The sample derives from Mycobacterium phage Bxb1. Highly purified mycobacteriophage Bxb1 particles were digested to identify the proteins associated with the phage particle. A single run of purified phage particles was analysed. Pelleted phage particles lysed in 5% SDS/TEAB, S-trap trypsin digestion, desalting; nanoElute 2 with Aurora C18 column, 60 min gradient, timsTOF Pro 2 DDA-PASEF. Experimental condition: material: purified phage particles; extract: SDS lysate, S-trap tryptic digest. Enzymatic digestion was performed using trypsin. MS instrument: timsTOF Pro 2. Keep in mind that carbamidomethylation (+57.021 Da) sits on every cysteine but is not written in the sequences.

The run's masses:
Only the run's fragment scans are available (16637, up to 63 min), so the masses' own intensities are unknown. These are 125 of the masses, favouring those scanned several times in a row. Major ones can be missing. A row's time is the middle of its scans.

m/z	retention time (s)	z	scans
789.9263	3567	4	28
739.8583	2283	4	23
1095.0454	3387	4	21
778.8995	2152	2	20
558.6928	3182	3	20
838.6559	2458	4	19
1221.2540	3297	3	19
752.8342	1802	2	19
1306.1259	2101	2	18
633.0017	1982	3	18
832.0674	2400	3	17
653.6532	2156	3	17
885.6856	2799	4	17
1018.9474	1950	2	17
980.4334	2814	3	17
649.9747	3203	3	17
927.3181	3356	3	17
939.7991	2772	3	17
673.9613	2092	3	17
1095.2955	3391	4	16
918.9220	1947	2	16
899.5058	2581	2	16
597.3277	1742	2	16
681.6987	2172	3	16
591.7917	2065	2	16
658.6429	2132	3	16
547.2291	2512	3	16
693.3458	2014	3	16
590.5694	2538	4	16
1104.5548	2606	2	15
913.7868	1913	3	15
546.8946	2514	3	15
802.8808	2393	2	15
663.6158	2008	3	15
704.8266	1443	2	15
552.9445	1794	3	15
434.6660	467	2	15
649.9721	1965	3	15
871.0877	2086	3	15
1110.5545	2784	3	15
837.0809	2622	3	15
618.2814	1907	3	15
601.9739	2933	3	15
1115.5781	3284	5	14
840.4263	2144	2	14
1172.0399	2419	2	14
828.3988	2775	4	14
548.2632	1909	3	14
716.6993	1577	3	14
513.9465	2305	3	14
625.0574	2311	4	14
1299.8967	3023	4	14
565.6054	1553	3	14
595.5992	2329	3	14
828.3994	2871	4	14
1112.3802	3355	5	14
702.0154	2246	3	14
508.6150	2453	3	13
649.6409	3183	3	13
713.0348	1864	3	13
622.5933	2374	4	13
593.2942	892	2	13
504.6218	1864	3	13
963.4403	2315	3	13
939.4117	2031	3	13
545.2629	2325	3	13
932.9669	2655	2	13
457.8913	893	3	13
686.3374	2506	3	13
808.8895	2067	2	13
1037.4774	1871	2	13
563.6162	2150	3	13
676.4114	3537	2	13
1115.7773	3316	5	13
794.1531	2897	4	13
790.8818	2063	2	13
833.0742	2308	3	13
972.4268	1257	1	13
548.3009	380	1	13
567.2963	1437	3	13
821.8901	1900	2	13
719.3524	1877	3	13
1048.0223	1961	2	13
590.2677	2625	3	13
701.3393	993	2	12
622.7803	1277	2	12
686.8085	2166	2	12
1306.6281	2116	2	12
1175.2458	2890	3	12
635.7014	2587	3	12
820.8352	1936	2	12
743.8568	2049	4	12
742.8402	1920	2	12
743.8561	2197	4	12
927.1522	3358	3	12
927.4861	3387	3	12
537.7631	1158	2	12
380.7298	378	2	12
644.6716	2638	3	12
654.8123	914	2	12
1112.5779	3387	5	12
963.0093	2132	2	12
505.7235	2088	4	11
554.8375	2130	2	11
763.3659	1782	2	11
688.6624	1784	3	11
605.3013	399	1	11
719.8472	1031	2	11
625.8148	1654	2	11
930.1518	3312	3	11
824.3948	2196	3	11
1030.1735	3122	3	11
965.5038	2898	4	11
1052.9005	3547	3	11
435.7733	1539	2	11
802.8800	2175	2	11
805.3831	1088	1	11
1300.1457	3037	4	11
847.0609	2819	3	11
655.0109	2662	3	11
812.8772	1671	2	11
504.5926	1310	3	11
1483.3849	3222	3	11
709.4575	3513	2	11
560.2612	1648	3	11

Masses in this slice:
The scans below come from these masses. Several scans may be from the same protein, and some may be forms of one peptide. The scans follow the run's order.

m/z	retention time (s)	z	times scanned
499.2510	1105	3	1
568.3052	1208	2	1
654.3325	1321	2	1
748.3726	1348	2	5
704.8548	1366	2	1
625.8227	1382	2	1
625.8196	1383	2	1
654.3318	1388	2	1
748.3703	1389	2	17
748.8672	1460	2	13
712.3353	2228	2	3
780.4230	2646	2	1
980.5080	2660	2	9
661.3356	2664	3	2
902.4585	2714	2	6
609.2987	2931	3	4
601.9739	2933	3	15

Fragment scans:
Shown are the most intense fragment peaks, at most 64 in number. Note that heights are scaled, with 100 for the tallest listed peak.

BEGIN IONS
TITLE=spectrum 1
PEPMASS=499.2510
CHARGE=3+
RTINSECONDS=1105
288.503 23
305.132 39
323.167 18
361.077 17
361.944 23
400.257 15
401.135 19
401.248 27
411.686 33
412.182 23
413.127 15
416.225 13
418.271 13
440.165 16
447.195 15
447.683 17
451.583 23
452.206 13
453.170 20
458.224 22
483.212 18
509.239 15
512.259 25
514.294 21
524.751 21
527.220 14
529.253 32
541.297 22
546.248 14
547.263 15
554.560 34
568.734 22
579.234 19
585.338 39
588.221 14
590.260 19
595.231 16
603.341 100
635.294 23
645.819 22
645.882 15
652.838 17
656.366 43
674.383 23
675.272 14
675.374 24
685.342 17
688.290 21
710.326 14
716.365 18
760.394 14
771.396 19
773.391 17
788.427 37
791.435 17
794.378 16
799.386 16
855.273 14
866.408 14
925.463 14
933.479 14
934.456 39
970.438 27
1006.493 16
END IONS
Top hit: STGDIAYNANASAIK, probability 0.90
Peak labels: 418.27 y4, 603.34 y6, 674.38 y7, 788.43 y8, 400.26 y4-H2O, 585.34 y6-H2O, 656.37 y7-H2O, 771.40 y8-NH3, 933.48 y9-H2O, 934.46 y9-NH3, 645.82 y13-NH3 2+

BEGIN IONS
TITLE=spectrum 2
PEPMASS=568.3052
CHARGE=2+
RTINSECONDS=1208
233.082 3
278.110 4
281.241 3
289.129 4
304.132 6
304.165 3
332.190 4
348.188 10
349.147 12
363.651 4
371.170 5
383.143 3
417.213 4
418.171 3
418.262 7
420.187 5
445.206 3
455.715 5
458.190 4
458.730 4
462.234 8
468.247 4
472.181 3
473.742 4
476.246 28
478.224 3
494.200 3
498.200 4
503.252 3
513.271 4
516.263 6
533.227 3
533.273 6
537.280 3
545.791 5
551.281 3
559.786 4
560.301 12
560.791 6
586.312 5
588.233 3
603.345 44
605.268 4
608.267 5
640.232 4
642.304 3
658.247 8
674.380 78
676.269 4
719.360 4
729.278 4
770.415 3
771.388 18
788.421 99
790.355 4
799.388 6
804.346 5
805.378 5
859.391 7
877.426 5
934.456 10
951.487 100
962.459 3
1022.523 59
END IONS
Relative to scan 1, the neutral mass is about 360.14 Da lighter. Shared peaks include that scan's y4, y6, y7 and y8.
Top hit: IAYNANASAIK, probability 0.99
Peak labels: 418.26 y4, 603.35 y6, 674.38 y7, 788.42 y8, 951.49 y9, 476.25 y9 2+, 1022.52 y10, 348.19 b3, 462.23 b4, 533.27 b5, 805.38 b8, 586.31 y6-NH3, 770.42 y8-H2O, 771.39 y8-NH3, 934.46 y9-NH3, 503.25 y10-NH3 2+, 445.21 b4-NH3, 859.39 b9-NH3, 559.79 parent-NH3 2+, 278.11 internal YN, 349.15 internal AYN, 420.19 internal AYNA

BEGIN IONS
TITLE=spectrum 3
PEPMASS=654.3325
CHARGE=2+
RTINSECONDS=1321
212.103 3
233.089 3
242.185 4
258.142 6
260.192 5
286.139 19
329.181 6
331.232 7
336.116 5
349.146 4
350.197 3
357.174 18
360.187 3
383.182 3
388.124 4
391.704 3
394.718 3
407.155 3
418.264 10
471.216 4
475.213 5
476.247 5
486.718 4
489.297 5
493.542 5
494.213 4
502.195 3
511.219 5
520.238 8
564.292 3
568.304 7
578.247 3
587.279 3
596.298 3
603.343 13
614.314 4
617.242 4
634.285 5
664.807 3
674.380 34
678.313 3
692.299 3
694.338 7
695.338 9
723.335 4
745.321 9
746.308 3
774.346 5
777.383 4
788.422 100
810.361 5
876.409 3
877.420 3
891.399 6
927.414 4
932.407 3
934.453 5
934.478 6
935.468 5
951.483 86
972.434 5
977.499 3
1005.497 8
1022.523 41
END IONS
Compared with scan 2, the neutral mass is about 172.05 Da heavier. Recurring here: scan 2's y4, y6, y7, y8, y9, y9 2+ and y10. Shifted by that mass: that scan's b3 to 520.24 (b5 here), b4 to 634.29 (b6 here).
Top hit: GDIAYNANASAIK, probability 0.99
Peak labels: 260.19 y2, 331.23 y3, 418.26 y4, 489.30 y5, 603.34 y6, 674.38 y7, 788.42 y8, 394.72 y8 2+, 951.48 y9, 476.25 y9 2+, 1022.52 y10, 568.30 y11 2+, 286.14 b3, 357.17 b4, 520.24 b5, 634.29 b6, 242.19 y2-H2O, 329.18 y7-NH3 2+, 934.45 y9-NH3, 1005.50 y10-NH3, 258.14 a3, 349.15 internal AYN

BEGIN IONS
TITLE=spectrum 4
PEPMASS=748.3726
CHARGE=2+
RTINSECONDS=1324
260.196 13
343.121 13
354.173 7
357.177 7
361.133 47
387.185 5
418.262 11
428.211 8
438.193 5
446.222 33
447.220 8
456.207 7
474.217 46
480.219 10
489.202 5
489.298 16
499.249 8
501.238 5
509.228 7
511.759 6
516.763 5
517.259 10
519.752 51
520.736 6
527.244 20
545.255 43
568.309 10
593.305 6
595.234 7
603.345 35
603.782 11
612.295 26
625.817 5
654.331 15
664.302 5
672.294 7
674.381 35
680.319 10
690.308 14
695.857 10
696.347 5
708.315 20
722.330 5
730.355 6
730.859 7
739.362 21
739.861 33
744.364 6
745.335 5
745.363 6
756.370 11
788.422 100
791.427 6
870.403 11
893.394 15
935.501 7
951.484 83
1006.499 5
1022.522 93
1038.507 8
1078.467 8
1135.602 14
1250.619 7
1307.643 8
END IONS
The same neutral mass as scan 1, in a different charge state, but 4 min later. Recurring here: that scan's y4, y6, y7 and y8.
Top hit: STGDIAYNANASAIK, probability 0.99
Peak labels: 260.20 y2, 418.26 y4, 489.30 y5, 603.35 y6, 674.38 y7, 788.42 y8, 951.48 y9, 1022.52 y10, 511.76 y10 2+, 1135.60 y11, 568.31 y11 2+, 1250.62 y12, 625.82 y12 2+, 1307.64 y13, 654.33 y13 2+, 361.13 b4, 474.22 b5, 545.26 b6, 708.32 b7, 893.39 b9, 1078.47 b11, 695.86 y14-H2O 2+, 696.35 y14-NH3 2+, 343.12 b4-H2O, 456.21 b5-H2O, 527.24 b6-H2O, 690.31 b7-H2O, 446.22 a5, 517.26 a6, 680.32 a7, 739.36 parent-H2O 2+, 739.86 parent-NH3 2+, 357.18 internal GDIA, 387.19 internal TGDI

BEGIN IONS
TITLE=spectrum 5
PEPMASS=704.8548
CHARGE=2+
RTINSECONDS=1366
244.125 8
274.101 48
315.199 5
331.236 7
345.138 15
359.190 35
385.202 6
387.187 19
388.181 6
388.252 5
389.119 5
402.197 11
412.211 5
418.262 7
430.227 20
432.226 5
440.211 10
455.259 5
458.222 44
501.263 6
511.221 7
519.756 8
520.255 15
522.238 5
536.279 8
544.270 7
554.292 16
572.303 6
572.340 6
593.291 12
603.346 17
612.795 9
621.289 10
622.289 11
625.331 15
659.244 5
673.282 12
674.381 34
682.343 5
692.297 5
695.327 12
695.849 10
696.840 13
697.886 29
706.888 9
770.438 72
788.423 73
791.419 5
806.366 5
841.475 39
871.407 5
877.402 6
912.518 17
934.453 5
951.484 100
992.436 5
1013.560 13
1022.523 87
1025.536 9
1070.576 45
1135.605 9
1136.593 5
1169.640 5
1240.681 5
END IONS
Against scan 4, this peptide measures about 87.04 Da lighter. Shared peaks include scan 4's y4, y6, y7, y8, y9, y10 and y11. Shifted by that mass: that scan's b4 to 274.10 (b3 here), b5 to 387.19 (b4 here), b6 to 458.22 (b5 here), b7 to 621.29 (b6 here), b9 to 806.37 (b8 here).
Top hit: TGDIAYNANASAIK, probability 0.99
Peak labels: 331.24 y3, 418.26 y4, 603.35 y6, 674.38 y7, 788.42 y8, 951.48 y9, 1022.52 y10, 1135.61 y11, 274.10 b3, 387.19 b4, 458.22 b5, 621.29 b6, 806.37 b8, 934.45 y9-NH3, 440.21 b5-H2O, 359.19 a4, 430.23 a5, 593.29 a6, 695.85 parent-H2O 2+

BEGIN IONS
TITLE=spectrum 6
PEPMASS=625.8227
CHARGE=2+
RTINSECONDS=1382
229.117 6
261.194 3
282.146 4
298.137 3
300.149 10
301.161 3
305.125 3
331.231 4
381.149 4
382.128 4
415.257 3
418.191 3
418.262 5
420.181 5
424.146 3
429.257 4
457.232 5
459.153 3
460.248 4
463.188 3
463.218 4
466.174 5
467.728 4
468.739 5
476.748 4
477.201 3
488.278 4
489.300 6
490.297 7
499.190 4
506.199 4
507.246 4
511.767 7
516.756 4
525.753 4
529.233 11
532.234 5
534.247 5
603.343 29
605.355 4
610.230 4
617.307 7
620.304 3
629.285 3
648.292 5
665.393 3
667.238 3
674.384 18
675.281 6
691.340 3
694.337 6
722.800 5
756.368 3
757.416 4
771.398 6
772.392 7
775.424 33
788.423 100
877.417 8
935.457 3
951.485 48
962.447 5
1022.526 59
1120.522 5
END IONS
Relative to scan 3, the neutral mass is about 57.02 Da lighter. Shared peaks include that scan's y3, y4, y5, y6, y7, y8, y9 and y10. Moved by the same mass: scan 3's b3 to 229.12 (b2 here), b5 to 463.22 (b4 here).
Top hit: DIAYNANASAIK, probability 0.99
Peak labels: 331.23 y3, 418.26 y4, 489.30 y5, 603.34 y6, 674.38 y7, 788.42 y8, 951.49 y9, 1022.53 y10, 511.77 y10 2+, 229.12 b2, 463.22 b4, 648.29 b6, 771.40 y8-NH3, 467.73 y9-NH3 2+, 282.15 b3-H2O, 620.30 a6, 617.31 parent-NH3 2+

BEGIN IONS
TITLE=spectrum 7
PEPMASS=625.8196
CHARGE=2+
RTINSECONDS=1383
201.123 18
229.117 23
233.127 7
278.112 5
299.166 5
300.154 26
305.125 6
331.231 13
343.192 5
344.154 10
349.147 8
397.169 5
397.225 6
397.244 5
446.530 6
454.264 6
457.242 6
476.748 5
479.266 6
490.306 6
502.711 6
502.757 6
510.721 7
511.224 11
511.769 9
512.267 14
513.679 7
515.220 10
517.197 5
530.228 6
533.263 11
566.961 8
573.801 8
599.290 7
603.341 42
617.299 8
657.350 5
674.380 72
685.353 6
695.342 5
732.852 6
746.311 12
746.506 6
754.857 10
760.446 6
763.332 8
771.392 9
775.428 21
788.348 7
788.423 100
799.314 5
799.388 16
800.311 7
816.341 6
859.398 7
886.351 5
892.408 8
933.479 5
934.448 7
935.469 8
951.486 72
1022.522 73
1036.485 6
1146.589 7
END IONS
The same precursor as scan 6 and at about the same time. The peaks in common include that scan's b2, y3, y6, y7, y8, y9, y10 and y10 2+.
Top hit: DIAYNANASAIK, probability 0.99
Peak labels: 331.23 y3, 603.34 y6, 674.38 y7, 788.42 y8, 951.49 y9, 1022.52 y10, 511.77 y10 2+, 229.12 b2, 300.15 b3, 657.35 y7-NH3, 771.39 y8-NH3, 933.48 y9-H2O, 502.76 y10-H2O 2+, 816.34 b8-NH3, 201.12 a2, 278.11 internal YN, 344.15 internal ANAS, 349.15 internal AYN

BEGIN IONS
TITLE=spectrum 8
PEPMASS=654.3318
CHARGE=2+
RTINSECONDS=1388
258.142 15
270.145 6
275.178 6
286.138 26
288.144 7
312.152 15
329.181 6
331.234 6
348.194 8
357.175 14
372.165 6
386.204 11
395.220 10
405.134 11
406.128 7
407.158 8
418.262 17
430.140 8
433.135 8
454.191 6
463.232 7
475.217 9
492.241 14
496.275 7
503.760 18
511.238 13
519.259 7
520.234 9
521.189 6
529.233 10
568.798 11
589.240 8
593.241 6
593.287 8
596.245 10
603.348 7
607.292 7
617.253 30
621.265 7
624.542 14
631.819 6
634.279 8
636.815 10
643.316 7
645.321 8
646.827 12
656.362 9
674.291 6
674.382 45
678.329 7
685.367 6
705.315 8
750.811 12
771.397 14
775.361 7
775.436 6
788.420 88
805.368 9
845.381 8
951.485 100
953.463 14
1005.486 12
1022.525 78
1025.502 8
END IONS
Same precursor as scan 3. Shared peaks include that scan's b6, y3, y4, y6, y7, y8, y9 and y10.
Top hit: GDIAYNANASAIK, probability 0.99
Peak labels: 331.23 y3, 418.26 y4, 603.35 y6, 674.38 y7, 788.42 y8, 951.49 y9, 1022.53 y10, 286.14 b3, 357.18 b4, 520.23 b5, 634.28 b6, 705.32 b7, 656.36 y7-H2O, 329.18 y7-NH3 2+, 771.40 y8-NH3, 386.20 y8-NH3 2+, 1005.49 y10-NH3, 617.25 b6-NH3, 258.14 a3, 492.24 a5, 645.32 parent-H2O 2+

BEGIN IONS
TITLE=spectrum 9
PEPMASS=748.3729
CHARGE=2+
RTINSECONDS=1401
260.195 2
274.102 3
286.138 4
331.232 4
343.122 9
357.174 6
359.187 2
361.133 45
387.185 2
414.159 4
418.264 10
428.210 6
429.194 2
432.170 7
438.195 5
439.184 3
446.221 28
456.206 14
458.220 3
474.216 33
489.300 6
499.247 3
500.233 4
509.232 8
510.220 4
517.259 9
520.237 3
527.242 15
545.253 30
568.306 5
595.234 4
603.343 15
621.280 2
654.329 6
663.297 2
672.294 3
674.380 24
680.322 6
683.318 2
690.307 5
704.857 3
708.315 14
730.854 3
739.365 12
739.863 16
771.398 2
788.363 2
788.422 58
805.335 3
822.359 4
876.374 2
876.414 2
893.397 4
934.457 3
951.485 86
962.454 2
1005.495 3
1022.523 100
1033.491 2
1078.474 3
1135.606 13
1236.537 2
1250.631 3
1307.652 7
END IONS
The same neutral mass as scan 1, at another charge, but 5 min later. The peaks in common include that scan's y4, y6, y7 and y8.
Top hit: STGDIAYNANASAIK, probability 0.99
Peak labels: 260.20 y2, 331.23 y3, 418.26 y4, 489.30 y5, 603.34 y6, 674.38 y7, 788.42 y8, 951.49 y9, 1022.52 y10, 1135.61 y11, 568.31 y11 2+, 1250.63 y12, 1307.65 y13, 654.33 y13 2+, 704.86 y14 2+, 361.13 b4, 474.22 b5, 545.25 b6, 708.32 b7, 822.36 b8, 893.40 b9, 1078.47 b11, 1236.54 b13, 771.40 y8-NH3, 934.46 y9-NH3, 1005.50 y10-NH3, 343.12 b4-H2O, 456.21 b5-H2O, 527.24 b6-H2O, 690.31 b7-H2O, 805.34 b8-NH3, 876.37 b9-NH3, 446.22 a5, 517.26 a6, 680.32 a7, 739.37 parent-H2O 2+, 739.86 parent-NH3 2+, 274.10 internal TGD, 286.14 internal GDI, 357.17 internal GDIA, 387.19 internal TGDI

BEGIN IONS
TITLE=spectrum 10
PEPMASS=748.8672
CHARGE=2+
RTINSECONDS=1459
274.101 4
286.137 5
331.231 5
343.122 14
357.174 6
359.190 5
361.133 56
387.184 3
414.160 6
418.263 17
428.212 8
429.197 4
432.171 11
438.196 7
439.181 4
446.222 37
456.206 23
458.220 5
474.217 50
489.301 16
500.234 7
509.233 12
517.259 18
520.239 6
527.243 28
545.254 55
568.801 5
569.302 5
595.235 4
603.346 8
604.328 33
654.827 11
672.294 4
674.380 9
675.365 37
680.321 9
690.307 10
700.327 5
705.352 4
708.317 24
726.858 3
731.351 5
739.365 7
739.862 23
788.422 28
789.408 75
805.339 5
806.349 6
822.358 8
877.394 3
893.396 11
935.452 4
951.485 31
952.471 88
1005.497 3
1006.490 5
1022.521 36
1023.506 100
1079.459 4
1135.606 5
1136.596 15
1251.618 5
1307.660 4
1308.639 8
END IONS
Against scan 9, this peptide measures about 0.99 Da heavier. Shared peaks include that scan's b5, b6, b7, b8, b9, y3, y4 and y5. Shifted by that mass: scan 9's b11 to 1079.46, y6 to 604.33, y7 to 675.37, y8 to 789.41, y9 to 952.47.
Top hit: STGDIAYNAN(+0.98)ASAIK, probability 0.99
Peak labels: 331.23 y3, 418.26 y4, 489.30 y5, 604.33 y6, 675.37 y7, 789.41 y8, 952.47 y9, 1023.51 y10, 1136.60 y11, 568.80 y11 2+, 1251.62 y12, 1308.64 y13, 654.83 y13 2+, 705.35 y14 2+, 361.13 b4, 474.22 b5, 545.25 b6, 708.32 b7, 822.36 b8, 893.40 b9, 1079.46 b11, 935.45 y9-NH3, 1005.50 y10-H2O, 1006.49 y10-NH3, 343.12 b4-H2O, 456.21 b5-H2O, 527.24 b6-H2O, 690.31 b7-H2O, 805.34 b8-NH3, 446.22 a5, 517.26 a6, 680.32 a7, 739.86 parent-H2O 2+, 274.10 internal TGD, 286.14 internal GDI, 357.17 internal GDIA, 387.18 internal TGDI, 569.30 y11 2+ M+1

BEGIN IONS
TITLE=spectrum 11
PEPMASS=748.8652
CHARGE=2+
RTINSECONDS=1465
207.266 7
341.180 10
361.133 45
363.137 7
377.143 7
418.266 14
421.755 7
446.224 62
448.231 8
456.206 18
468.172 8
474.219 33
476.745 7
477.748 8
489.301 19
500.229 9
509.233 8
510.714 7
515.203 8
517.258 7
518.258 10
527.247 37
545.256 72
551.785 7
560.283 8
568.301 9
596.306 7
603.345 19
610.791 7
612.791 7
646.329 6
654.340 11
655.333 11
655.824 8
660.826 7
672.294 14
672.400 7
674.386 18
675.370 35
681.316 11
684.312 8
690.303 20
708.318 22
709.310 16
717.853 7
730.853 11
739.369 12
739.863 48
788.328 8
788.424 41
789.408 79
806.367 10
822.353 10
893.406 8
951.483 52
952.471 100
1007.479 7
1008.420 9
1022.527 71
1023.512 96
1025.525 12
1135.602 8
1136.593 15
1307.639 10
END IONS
The same precursor as scan 10 and at about the same time. A modification may sit on another residue here, which would move the fragments between the two sites. The peaks in common include scan 10's b6, b7, y4, y5, y8, y9, y10 and y11.
Top hit: STGDIAYN(+0.98)ANASAIK, probability 0.75; or STGDIAYNANASAIK as its M+1 isotope, probability 0.10; or STGDIAYNAN(+0.98)ASAIK, probability 0.10
Peak labels (best match): 418.27 y4, 489.30 y5, 603.35 y6, 674.39 y7, 789.41 y8, 952.47 y9, 476.75 y9 2+, 1023.51 y10, 1136.59 y11, 361.13 b4, 474.22 b5, 545.26 b6, 708.32 b7, 1008.42 b10, 560.28 y11-NH3 2+, 456.21 b5-H2O, 527.25 b6-H2O, 690.30 b7-H2O, 446.22 a5, 517.26 a6, 739.86 parent-H2O 2+

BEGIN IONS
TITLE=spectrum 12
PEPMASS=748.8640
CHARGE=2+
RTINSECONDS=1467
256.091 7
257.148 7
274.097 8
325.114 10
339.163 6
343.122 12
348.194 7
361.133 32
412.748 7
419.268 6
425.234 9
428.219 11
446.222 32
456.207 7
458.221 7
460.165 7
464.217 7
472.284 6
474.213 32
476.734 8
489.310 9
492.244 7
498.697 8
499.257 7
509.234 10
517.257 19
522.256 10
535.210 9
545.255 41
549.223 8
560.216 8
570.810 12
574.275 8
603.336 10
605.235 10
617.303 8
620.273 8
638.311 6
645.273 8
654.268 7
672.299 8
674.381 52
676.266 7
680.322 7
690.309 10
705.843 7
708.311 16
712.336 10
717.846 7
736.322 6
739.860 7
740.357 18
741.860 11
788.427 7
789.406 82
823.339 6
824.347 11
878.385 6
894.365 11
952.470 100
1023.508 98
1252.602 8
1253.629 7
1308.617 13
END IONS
Same precursor as scan 10 and at about the same time. A modification may sit on another residue here, which would move the fragments between the two sites. Shared peaks include that scan's b5, b6, b7, y5, y8, y9, y10 and y13.
Top hit: STGDIAYN(+0.98)ANASAIK, probability 0.99
Peak labels: 489.31 y5, 603.34 y6, 674.38 y7, 789.41 y8, 952.47 y9, 476.73 y9 2+, 1023.51 y10, 1308.62 y13, 361.13 b4, 474.21 b5, 545.26 b6, 708.31 b7, 823.34 b8, 894.37 b9, 472.28 y5-NH3, 617.30 y12-H2O 2+, 343.12 b4-H2O, 456.21 b5-H2O, 690.31 b7-H2O, 446.22 a5, 517.26 a6, 680.32 a7, 739.86 parent-H2O 2+, 740.36 parent-NH3 2+

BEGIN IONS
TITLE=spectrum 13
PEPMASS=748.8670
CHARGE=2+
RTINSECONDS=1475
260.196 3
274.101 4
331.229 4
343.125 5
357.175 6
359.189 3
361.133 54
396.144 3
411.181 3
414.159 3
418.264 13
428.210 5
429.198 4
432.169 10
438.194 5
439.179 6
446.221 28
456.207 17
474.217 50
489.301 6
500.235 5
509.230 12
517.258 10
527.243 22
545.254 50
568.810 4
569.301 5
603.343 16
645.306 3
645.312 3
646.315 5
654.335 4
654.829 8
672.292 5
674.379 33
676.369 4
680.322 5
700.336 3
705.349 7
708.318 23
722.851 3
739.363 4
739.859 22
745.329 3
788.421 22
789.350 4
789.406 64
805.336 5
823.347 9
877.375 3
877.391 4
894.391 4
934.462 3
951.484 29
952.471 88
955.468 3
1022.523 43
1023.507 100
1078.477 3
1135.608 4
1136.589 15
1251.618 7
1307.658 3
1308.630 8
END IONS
The same precursor as scan 10 and at about the same time. A modification may sit on another residue here, which would move the fragments between the two sites. Recurring here: that scan's y8, y9, y10, y11, y12, y13, y13 2+ and y14 2+.
Top hit: STGDIAYN(+0.98)ANASAIK, probability 0.99
Peak labels: 260.20 y2, 331.23 y3, 418.26 y4, 489.30 y5, 603.34 y6, 674.38 y7, 789.41 y8, 952.47 y9, 1023.51 y10, 1136.59 y11, 1251.62 y12, 1308.63 y13, 654.83 y13 2+, 705.35 y14 2+, 361.13 b4, 474.22 b5, 545.25 b6, 708.32 b7, 823.35 b8, 934.46 y9-H2O, 646.32 y13-NH3 2+, 343.13 b4-H2O, 456.21 b5-H2O, 527.24 b6-H2O, 805.34 b8-H2O, 446.22 a5, 517.26 a6, 680.32 a7, 739.86 parent-H2O 2+, 274.10 internal TGD, 357.18 internal GDIA

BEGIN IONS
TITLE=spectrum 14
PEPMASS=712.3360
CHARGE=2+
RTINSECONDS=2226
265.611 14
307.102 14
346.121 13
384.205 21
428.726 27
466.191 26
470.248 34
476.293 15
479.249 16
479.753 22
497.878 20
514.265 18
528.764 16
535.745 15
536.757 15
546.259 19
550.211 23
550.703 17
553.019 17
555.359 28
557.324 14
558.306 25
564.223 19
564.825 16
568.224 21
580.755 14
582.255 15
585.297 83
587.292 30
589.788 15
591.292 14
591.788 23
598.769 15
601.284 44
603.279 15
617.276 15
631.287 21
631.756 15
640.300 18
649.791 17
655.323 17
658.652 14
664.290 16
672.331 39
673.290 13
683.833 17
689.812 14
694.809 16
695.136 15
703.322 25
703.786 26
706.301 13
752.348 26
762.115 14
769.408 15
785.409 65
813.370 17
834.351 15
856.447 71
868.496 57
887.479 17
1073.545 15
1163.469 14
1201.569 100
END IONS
Top hit: REDAISLATDEFG, probability 0.99
Peak labels: 568.22 y5, 752.35 y7, 585.30 b5, 672.33 b6, 785.41 b7, 856.45 b8, 428.73 b8 2+, 479.25 b9 2+, 536.76 b10 2+, 1201.57 b11, 601.28 b11 2+, 550.21 y5-H2O, 384.21 b7-H2O 2+, 470.25 b9-H2O 2+, 703.32 parent-H2O 2+, 346.12 internal TDE

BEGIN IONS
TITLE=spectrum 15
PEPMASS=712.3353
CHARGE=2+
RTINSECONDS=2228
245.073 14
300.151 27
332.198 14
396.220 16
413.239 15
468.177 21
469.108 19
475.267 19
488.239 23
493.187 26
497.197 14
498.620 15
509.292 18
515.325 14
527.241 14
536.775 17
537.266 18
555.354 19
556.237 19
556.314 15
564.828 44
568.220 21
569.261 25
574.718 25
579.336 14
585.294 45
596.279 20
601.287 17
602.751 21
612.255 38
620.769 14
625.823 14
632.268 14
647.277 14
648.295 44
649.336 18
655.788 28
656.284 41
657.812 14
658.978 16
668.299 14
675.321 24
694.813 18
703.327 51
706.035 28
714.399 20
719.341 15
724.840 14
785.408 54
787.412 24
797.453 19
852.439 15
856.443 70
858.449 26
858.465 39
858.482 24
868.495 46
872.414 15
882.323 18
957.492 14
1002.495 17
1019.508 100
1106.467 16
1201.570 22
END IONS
Same precursor as scan 14 and at about the same time. The peaks in common include that scan's b5, b7, b8, b11, b11 2+ and y5.
Top hit: REDAISLATDEFG, probability 0.99
Peak labels: 568.22 y5, 585.29 b5, 785.41 b7, 856.44 b8, 957.49 b9, 1201.57 b11, 601.29 b11 2+, 703.33 parent-H2O 2+, 300.15 internal DAI, 493.19 internal TDEF

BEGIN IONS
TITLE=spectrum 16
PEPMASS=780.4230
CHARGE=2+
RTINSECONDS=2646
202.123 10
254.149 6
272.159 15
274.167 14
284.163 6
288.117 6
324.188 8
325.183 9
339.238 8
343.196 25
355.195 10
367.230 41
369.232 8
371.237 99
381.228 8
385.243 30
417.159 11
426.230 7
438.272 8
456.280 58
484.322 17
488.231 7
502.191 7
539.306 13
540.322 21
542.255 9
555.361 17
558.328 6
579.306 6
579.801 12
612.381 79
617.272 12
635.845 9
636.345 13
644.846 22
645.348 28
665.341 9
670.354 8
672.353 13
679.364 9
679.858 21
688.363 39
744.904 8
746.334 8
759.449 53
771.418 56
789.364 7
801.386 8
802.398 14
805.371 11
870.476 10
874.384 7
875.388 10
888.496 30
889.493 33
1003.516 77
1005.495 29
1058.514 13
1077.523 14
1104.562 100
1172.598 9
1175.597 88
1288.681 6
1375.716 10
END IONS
Top hit: AISLATDEFGALPVR, probability 0.99
Peak labels: 371.24 y3, 484.32 y4, 555.36 y5, 612.38 y6, 759.45 y7, 888.50 y8, 1003.52 y9, 1104.56 y10, 1175.60 y11, 1288.68 y12, 644.85 y12 2+, 1375.72 y13, 688.36 y13 2+, 744.90 y14 2+, 272.16 b3, 385.24 b4, 456.28 b5, 672.35 b7, 870.48 y8-H2O, 635.85 y12-H2O 2+, 254.15 b3-H2O, 367.23 b4-H2O, 438.27 b5-H2O, 1058.51 b11-H2O, 771.42 parent-H2O 2+, 288.12 internal ATD, 417.16 internal ATDE, 636.35 y12-H2O 2+ M+1, 645.35 y12 2+ M+1, 889.49 y8 M+1

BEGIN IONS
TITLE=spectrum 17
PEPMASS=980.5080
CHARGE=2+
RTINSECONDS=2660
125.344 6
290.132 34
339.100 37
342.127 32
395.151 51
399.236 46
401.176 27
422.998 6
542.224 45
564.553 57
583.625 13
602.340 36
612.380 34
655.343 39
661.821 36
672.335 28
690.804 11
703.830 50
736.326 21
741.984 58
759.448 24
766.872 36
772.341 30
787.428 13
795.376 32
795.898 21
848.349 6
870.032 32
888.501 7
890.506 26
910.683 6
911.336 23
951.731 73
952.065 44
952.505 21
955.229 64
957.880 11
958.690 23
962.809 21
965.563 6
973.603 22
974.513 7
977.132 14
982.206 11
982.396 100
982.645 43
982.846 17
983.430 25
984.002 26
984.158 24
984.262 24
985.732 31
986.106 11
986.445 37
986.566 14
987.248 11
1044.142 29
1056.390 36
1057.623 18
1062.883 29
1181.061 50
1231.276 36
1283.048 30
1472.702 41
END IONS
Relative to scan 16, this peptide measures about 400.17 Da heavier. Shared peaks include that scan's y6 and y7. Moved by the same mass: that scan's b3 to 672.34 (b6 here).
Top hit: REDAISLATDEFGALPVR, probability 0.90
Peak labels: 612.38 y6, 759.45 y7, 401.18 b3, 672.34 b6

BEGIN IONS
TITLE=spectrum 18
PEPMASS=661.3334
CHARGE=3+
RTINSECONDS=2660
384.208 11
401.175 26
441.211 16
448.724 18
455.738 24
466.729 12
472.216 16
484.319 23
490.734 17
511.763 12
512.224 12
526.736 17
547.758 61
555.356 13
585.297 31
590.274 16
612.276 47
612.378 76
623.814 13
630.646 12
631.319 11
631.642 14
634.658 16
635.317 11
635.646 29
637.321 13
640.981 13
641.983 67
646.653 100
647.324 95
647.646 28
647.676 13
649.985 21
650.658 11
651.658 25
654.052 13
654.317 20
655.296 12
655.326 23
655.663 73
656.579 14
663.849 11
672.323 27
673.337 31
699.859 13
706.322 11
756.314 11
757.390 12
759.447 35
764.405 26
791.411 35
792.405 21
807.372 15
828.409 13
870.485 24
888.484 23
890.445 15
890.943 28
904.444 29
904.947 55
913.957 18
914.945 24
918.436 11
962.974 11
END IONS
Compared with scan 17, this peptide measures about 21.98 Da heavier. Recurring here: that scan's b3, b6, y6 and y7.
Top hit: REDAISLATDEFGALPVR plus a sodium ion in place of a proton (+21.982 Da), site not determined, probability 0.90
Peak labels: 484.32 y4, 555.36 y5, 612.38 y6, 759.45 y7, 888.48 y8, 791.41 y15 2+, 401.18 b3, 472.22 b4, 585.30 b5, 672.32 b6, 547.76 b10 2+, 612.28 b11 2+, 904.44 b17 2+, 870.49 y8-H2O, 647.32 y12-NH3 2+, 904.95 y17-NH3 2+, 654.32 b6-H2O, 655.30 b6-NH3, 384.21 b7-H2O 2+, 655.33 parent-H2O 3+, 655.66 parent-NH3 3+

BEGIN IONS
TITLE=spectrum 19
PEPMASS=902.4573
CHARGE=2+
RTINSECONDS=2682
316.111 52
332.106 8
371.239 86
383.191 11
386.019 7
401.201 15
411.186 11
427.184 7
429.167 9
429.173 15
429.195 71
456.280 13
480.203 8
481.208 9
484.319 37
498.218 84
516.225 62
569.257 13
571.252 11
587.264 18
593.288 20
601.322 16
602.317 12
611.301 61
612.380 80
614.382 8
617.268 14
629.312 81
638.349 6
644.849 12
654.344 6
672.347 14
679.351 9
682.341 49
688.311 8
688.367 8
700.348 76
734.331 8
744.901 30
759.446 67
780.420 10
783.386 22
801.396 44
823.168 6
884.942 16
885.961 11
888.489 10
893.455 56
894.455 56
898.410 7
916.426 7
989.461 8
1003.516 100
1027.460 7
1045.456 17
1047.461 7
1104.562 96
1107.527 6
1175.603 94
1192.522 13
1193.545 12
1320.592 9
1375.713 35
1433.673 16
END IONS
Relative to scan 17, the neutral mass is about 156.10 Da lighter. Shared peaks include scan 17's y6 and y7. Moved by the same mass: that scan's b6 to 516.23 (b5 here).
Top hit: EDAISLATDEFGALPVR, probability 0.95
Peak labels: 371.24 y3, 484.32 y4, 612.38 y6, 759.45 y7, 888.49 y8, 1003.52 y9, 1104.56 y10, 1175.60 y11, 644.85 y12 2+, 1375.71 y13, 688.37 y13 2+, 744.90 y14 2+, 780.42 y15 2+, 316.11 b3, 429.20 b4, 516.23 b5, 629.31 b6, 700.35 b7, 801.40 b8, 916.43 b9, 1045.46 b10, 1192.52 b11, 1320.59 b13, 1433.67 b14, 679.35 y13-H2O 2+, 411.19 b4-H2O, 498.22 b5-H2O, 611.30 b6-H2O, 682.34 b7-H2O, 783.39 b8-H2O, 898.41 b9-H2O, 1027.46 b10-H2O, 401.20 a4, 893.46 parent-H2O 2+

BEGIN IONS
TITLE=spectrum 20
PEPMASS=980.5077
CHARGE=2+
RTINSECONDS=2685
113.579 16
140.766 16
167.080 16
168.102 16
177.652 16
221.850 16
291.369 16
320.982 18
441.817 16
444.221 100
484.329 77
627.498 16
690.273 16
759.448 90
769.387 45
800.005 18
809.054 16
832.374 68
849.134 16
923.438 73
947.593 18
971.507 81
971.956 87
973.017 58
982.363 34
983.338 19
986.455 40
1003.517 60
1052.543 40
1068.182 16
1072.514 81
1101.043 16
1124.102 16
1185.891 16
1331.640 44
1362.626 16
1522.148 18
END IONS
Compared with scan 19, the neutral mass is about 156.10 Da heavier. Recurring here: scan 19's y4, y7 and y9. Moved by the same mass: scan 19's b9 to 1072.51 (b10 here).
Top hit: REDAISLATDEFGALPVR, probability 0.60
Peak labels: 484.33 y4, 759.45 y7, 1003.52 y9, 1072.51 b10, 971.51 parent-H2O 2+

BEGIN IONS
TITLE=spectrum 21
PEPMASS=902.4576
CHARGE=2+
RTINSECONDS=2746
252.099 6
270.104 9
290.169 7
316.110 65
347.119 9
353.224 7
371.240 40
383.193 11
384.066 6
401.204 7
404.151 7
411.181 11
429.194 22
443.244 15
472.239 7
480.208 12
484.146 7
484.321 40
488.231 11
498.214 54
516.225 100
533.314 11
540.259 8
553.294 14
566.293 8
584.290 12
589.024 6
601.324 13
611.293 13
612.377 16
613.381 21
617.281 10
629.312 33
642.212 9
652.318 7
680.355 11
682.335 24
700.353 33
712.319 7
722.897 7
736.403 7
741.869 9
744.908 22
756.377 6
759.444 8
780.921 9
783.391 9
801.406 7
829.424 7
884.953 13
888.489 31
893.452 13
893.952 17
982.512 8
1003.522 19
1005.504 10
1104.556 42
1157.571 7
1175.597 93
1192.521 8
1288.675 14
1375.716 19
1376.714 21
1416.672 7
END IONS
The same precursor as scan 19. Shared peaks include that scan's y6, y7, y8, y9, y10, y11, y13 and y14 2+.
Top hit: EDAISLATDEFGALPVR, probability 0.99
Peak labels: 371.24 y3, 484.32 y4, 612.38 y6, 759.44 y7, 888.49 y8, 1003.52 y9, 1104.56 y10, 1175.60 y11, 1288.68 y12, 1375.72 y13, 744.91 y14 2+, 316.11 b3, 429.19 b4, 516.23 b5, 629.31 b6, 700.35 b7, 801.41 b8, 1192.52 b11, 1157.57 y11-H2O, 736.40 y14-NH3 2+, 829.42 y16-NH3 2+, 411.18 b4-H2O, 498.21 b5-H2O, 611.29 b6-H2O, 682.34 b7-H2O, 783.39 b8-H2O, 488.23 a5, 893.45 parent-H2O 2+, 893.95 parent-NH3 2+, 1376.71 y13 M+1

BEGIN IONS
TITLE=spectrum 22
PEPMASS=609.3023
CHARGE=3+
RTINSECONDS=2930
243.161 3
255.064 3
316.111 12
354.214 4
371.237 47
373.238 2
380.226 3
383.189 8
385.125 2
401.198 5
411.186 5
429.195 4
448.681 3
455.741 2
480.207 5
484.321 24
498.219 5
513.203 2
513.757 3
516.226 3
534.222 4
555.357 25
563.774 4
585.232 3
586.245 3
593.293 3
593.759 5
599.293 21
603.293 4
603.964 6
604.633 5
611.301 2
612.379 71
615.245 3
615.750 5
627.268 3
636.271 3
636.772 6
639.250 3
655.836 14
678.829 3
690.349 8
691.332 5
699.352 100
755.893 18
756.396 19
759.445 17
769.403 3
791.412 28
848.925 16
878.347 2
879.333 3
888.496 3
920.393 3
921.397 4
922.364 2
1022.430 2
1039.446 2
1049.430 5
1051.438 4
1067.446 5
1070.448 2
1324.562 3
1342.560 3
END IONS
Against scan 21, this peptide measures about 21.98 Da heavier. Recurring here: scan 21's b3, b4, b5, y3, y4, y6, y7 and y8. Moved by the same mass, divided by the ion's charge: that scan's y14 2+ to 755.89.
Top hit: EDAISLATDEFGALPVR + a sodium ion in place of a proton (+21.982 Da) (site open), probability 0.90
Peak labels: 371.24 y3, 484.32 y4, 555.36 y5, 612.38 y6, 759.45 y7, 380.23 y7 2+, 888.50 y8, 563.77 y10 2+, 599.29 y11 2+, 655.84 y12 2+, 699.35 y13 2+, 755.89 y14 2+, 791.41 y15 2+, 848.93 y16 2+, 316.11 b3, 429.20 b4, 516.23 b5, 1067.45 b10, 1342.56 b13, 354.21 y3-NH3, 690.35 y13-H2O 2+, 411.19 b4-H2O, 498.22 b5-H2O, 611.30 b6-H2O, 920.39 b9-H2O, 1049.43 b10-H2O, 1324.56 b13-H2O, 401.20 a4, 1039.45 a10, 603.29 parent-H2O 3+, 756.40 y14 2+ M+1

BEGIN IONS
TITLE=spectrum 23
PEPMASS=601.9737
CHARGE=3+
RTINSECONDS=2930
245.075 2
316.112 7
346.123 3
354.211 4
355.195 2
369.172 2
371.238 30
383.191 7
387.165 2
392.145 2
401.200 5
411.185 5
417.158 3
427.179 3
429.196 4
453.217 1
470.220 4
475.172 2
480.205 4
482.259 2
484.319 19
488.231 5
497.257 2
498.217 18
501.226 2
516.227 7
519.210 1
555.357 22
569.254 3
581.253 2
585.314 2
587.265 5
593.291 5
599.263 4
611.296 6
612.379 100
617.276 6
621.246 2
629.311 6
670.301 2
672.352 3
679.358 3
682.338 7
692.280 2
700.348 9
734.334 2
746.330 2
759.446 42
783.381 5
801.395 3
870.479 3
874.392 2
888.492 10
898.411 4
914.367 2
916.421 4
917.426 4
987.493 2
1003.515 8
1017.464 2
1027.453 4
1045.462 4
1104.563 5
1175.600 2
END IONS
Same neutral mass as scan 19, at another charge, but 4 min later. Shared peaks include that scan's y3, y4, y6, y7, y8, y9, y10 and y11.
Top hit: EDAISLATDEFGALPVR, probability 0.99
Peak labels: 371.24 y3, 484.32 y4, 555.36 y5, 612.38 y6, 759.45 y7, 888.49 y8, 1003.52 y9, 1104.56 y10, 1175.60 y11, 245.08 b2, 316.11 b3, 429.20 b4, 516.23 b5, 629.31 b6, 700.35 b7, 801.40 b8, 916.42 b9, 1045.46 b10, 354.21 y3-NH3, 870.48 y8-H2O, 679.36 y13-H2O 2+, 411.19 b4-H2O, 498.22 b5-H2O, 611.30 b6-H2O, 682.34 b7-H2O, 783.38 b8-H2O, 898.41 b9-H2O, 1027.45 b10-H2O, 401.20 a4, 488.23 a5, 672.35 a7, 1017.46 a10, 346.12 internal TDE, 392.15 internal DEF, 417.16 internal ATDE, 917.43 b9 M+1

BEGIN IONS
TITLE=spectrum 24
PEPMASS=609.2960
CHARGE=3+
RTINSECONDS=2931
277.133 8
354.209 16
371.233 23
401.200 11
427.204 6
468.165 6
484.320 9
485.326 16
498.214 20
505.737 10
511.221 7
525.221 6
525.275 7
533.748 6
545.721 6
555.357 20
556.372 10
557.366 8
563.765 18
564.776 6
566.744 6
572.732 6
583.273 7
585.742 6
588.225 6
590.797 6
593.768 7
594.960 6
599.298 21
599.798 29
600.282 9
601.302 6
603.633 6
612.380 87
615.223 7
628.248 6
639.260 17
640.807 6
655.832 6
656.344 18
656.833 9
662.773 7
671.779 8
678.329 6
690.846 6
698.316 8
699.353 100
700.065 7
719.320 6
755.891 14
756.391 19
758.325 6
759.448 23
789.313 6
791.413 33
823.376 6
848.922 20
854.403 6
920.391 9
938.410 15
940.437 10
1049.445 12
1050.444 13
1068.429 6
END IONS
The same precursor as scan 22 and at about the same time. The peaks in common include scan 22's y7, y10 2+, y11 2+, y12 2+, y13 2+, y14 2+, y15 2+ and y16 2+.
Top hit: EDAISLATDEFGALPVR with a sodium ion in place of a proton (+21.982 Da); the site is not settled, probability 0.90
Peak labels: 371.23 y3, 484.32 y4, 555.36 y5, 612.38 y6, 759.45 y7, 563.77 y10 2+, 599.30 y11 2+, 655.83 y12 2+, 699.35 y13 2+, 755.89 y14 2+, 791.41 y15 2+, 848.92 y16 2+, 938.41 b9, 354.21 y3-NH3, 690.85 y13-NH3 2+, 498.21 b5-H2O, 920.39 b9-H2O, 1049.45 b10-H2O, 603.63 parent-NH3 3+, 599.80 y11 2+ M+1, 756.39 y14 2+ M+1, 1050.44 b10-H2O M+1

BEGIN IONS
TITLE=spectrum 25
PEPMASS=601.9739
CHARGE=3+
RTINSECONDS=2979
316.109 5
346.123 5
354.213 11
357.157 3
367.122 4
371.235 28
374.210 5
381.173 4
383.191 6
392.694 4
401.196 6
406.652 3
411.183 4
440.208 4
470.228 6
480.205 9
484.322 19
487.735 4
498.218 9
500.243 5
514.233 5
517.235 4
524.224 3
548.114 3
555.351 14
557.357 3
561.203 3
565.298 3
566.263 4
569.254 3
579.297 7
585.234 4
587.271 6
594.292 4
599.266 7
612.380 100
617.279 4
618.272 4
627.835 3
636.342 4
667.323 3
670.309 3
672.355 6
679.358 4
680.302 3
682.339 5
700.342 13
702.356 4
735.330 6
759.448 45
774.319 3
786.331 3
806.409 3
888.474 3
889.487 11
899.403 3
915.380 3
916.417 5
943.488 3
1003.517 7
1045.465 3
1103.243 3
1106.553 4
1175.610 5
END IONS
The same neutral mass as scan 19, in a different charge state, but 5 min later. Recurring here: scan 19's b10, y3, y4, y6, y7, y8, y9 and y11.
Top hit: EDAISLATDEFGALPVR, probability 0.99
Peak labels: 371.24 y3, 484.32 y4, 555.35 y5, 612.38 y6, 759.45 y7, 888.47 y8, 1003.52 y9, 1175.61 y11, 316.11 b3, 700.34 b7, 916.42 b9, 1045.47 b10, 354.21 y3-NH3, 579.30 y11-H2O 2+, 636.34 y12-NH3 2+, 679.36 y13-H2O 2+, 411.18 b4-H2O, 498.22 b5-H2O, 682.34 b7-H2O, 672.36 a7, 346.12 internal TDE

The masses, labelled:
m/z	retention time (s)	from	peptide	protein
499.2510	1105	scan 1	STGDIAYNANASAIK	Major tail protein (Q9B0A2)
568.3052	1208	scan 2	IAYNANASAIK	Major tail protein (Q9B0A2)
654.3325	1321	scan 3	GDIAYNANASAIK	Major tail protein (Q9B0A2)
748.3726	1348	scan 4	STGDIAYNANASAIK	Major tail protein (Q9B0A2)
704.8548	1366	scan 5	TGDIAYNANASAIK	Major tail protein (Q9B0A2)
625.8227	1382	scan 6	DIAYNANASAIK	Major tail protein (Q9B0A2)
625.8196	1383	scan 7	DIAYNANASAIK	Major tail protein (Q9B0A2)
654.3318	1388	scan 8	GDIAYNANASAIK	Major tail protein (Q9B0A2)
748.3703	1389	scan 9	STGDIAYNANASAIK	Major tail protein (Q9B0A2)
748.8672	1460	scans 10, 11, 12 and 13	STGDIAYN(+0.98)ANASAIK	Major tail protein (Q9B0A2)
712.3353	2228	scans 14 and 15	REDAISLATDEFG	Major tail protein (Q9B0A2)
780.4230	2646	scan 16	AISLATDEFGALPVR	Major tail protein (Q9B0A2)
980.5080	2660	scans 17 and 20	REDAISLATDEFGALPVR	Major tail protein (Q9B0A2)
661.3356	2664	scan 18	REDAISLATDEFGALPVR with a sodium ion in place of a proton (+21.982 Da) (unlocalised)	Major tail protein (Q9B0A2)
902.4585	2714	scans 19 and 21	EDAISLATDEFGALPVR	Major tail protein (Q9B0A2)
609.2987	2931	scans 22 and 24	EDAISLATDEFGALPVR with a sodium ion in place of a proton (+21.982 Da) (unlocalised)	Major tail protein (Q9B0A2)
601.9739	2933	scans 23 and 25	EDAISLATDEFGALPVR	Major tail protein (Q9B0A2)

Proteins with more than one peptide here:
- Scans 1, 2, 3, 4, 5, 6, 7, 8, 9, 10, 11, 12, 13, 14, 15, 16, 17, 18, 19, 21, 22, 23, 24 and 25: 9 peptides of Major tail protein (19, Q9B0A2). These scans cover residues 153-170 and 219-233 of its 283 residues. Scan 20 may belong here too.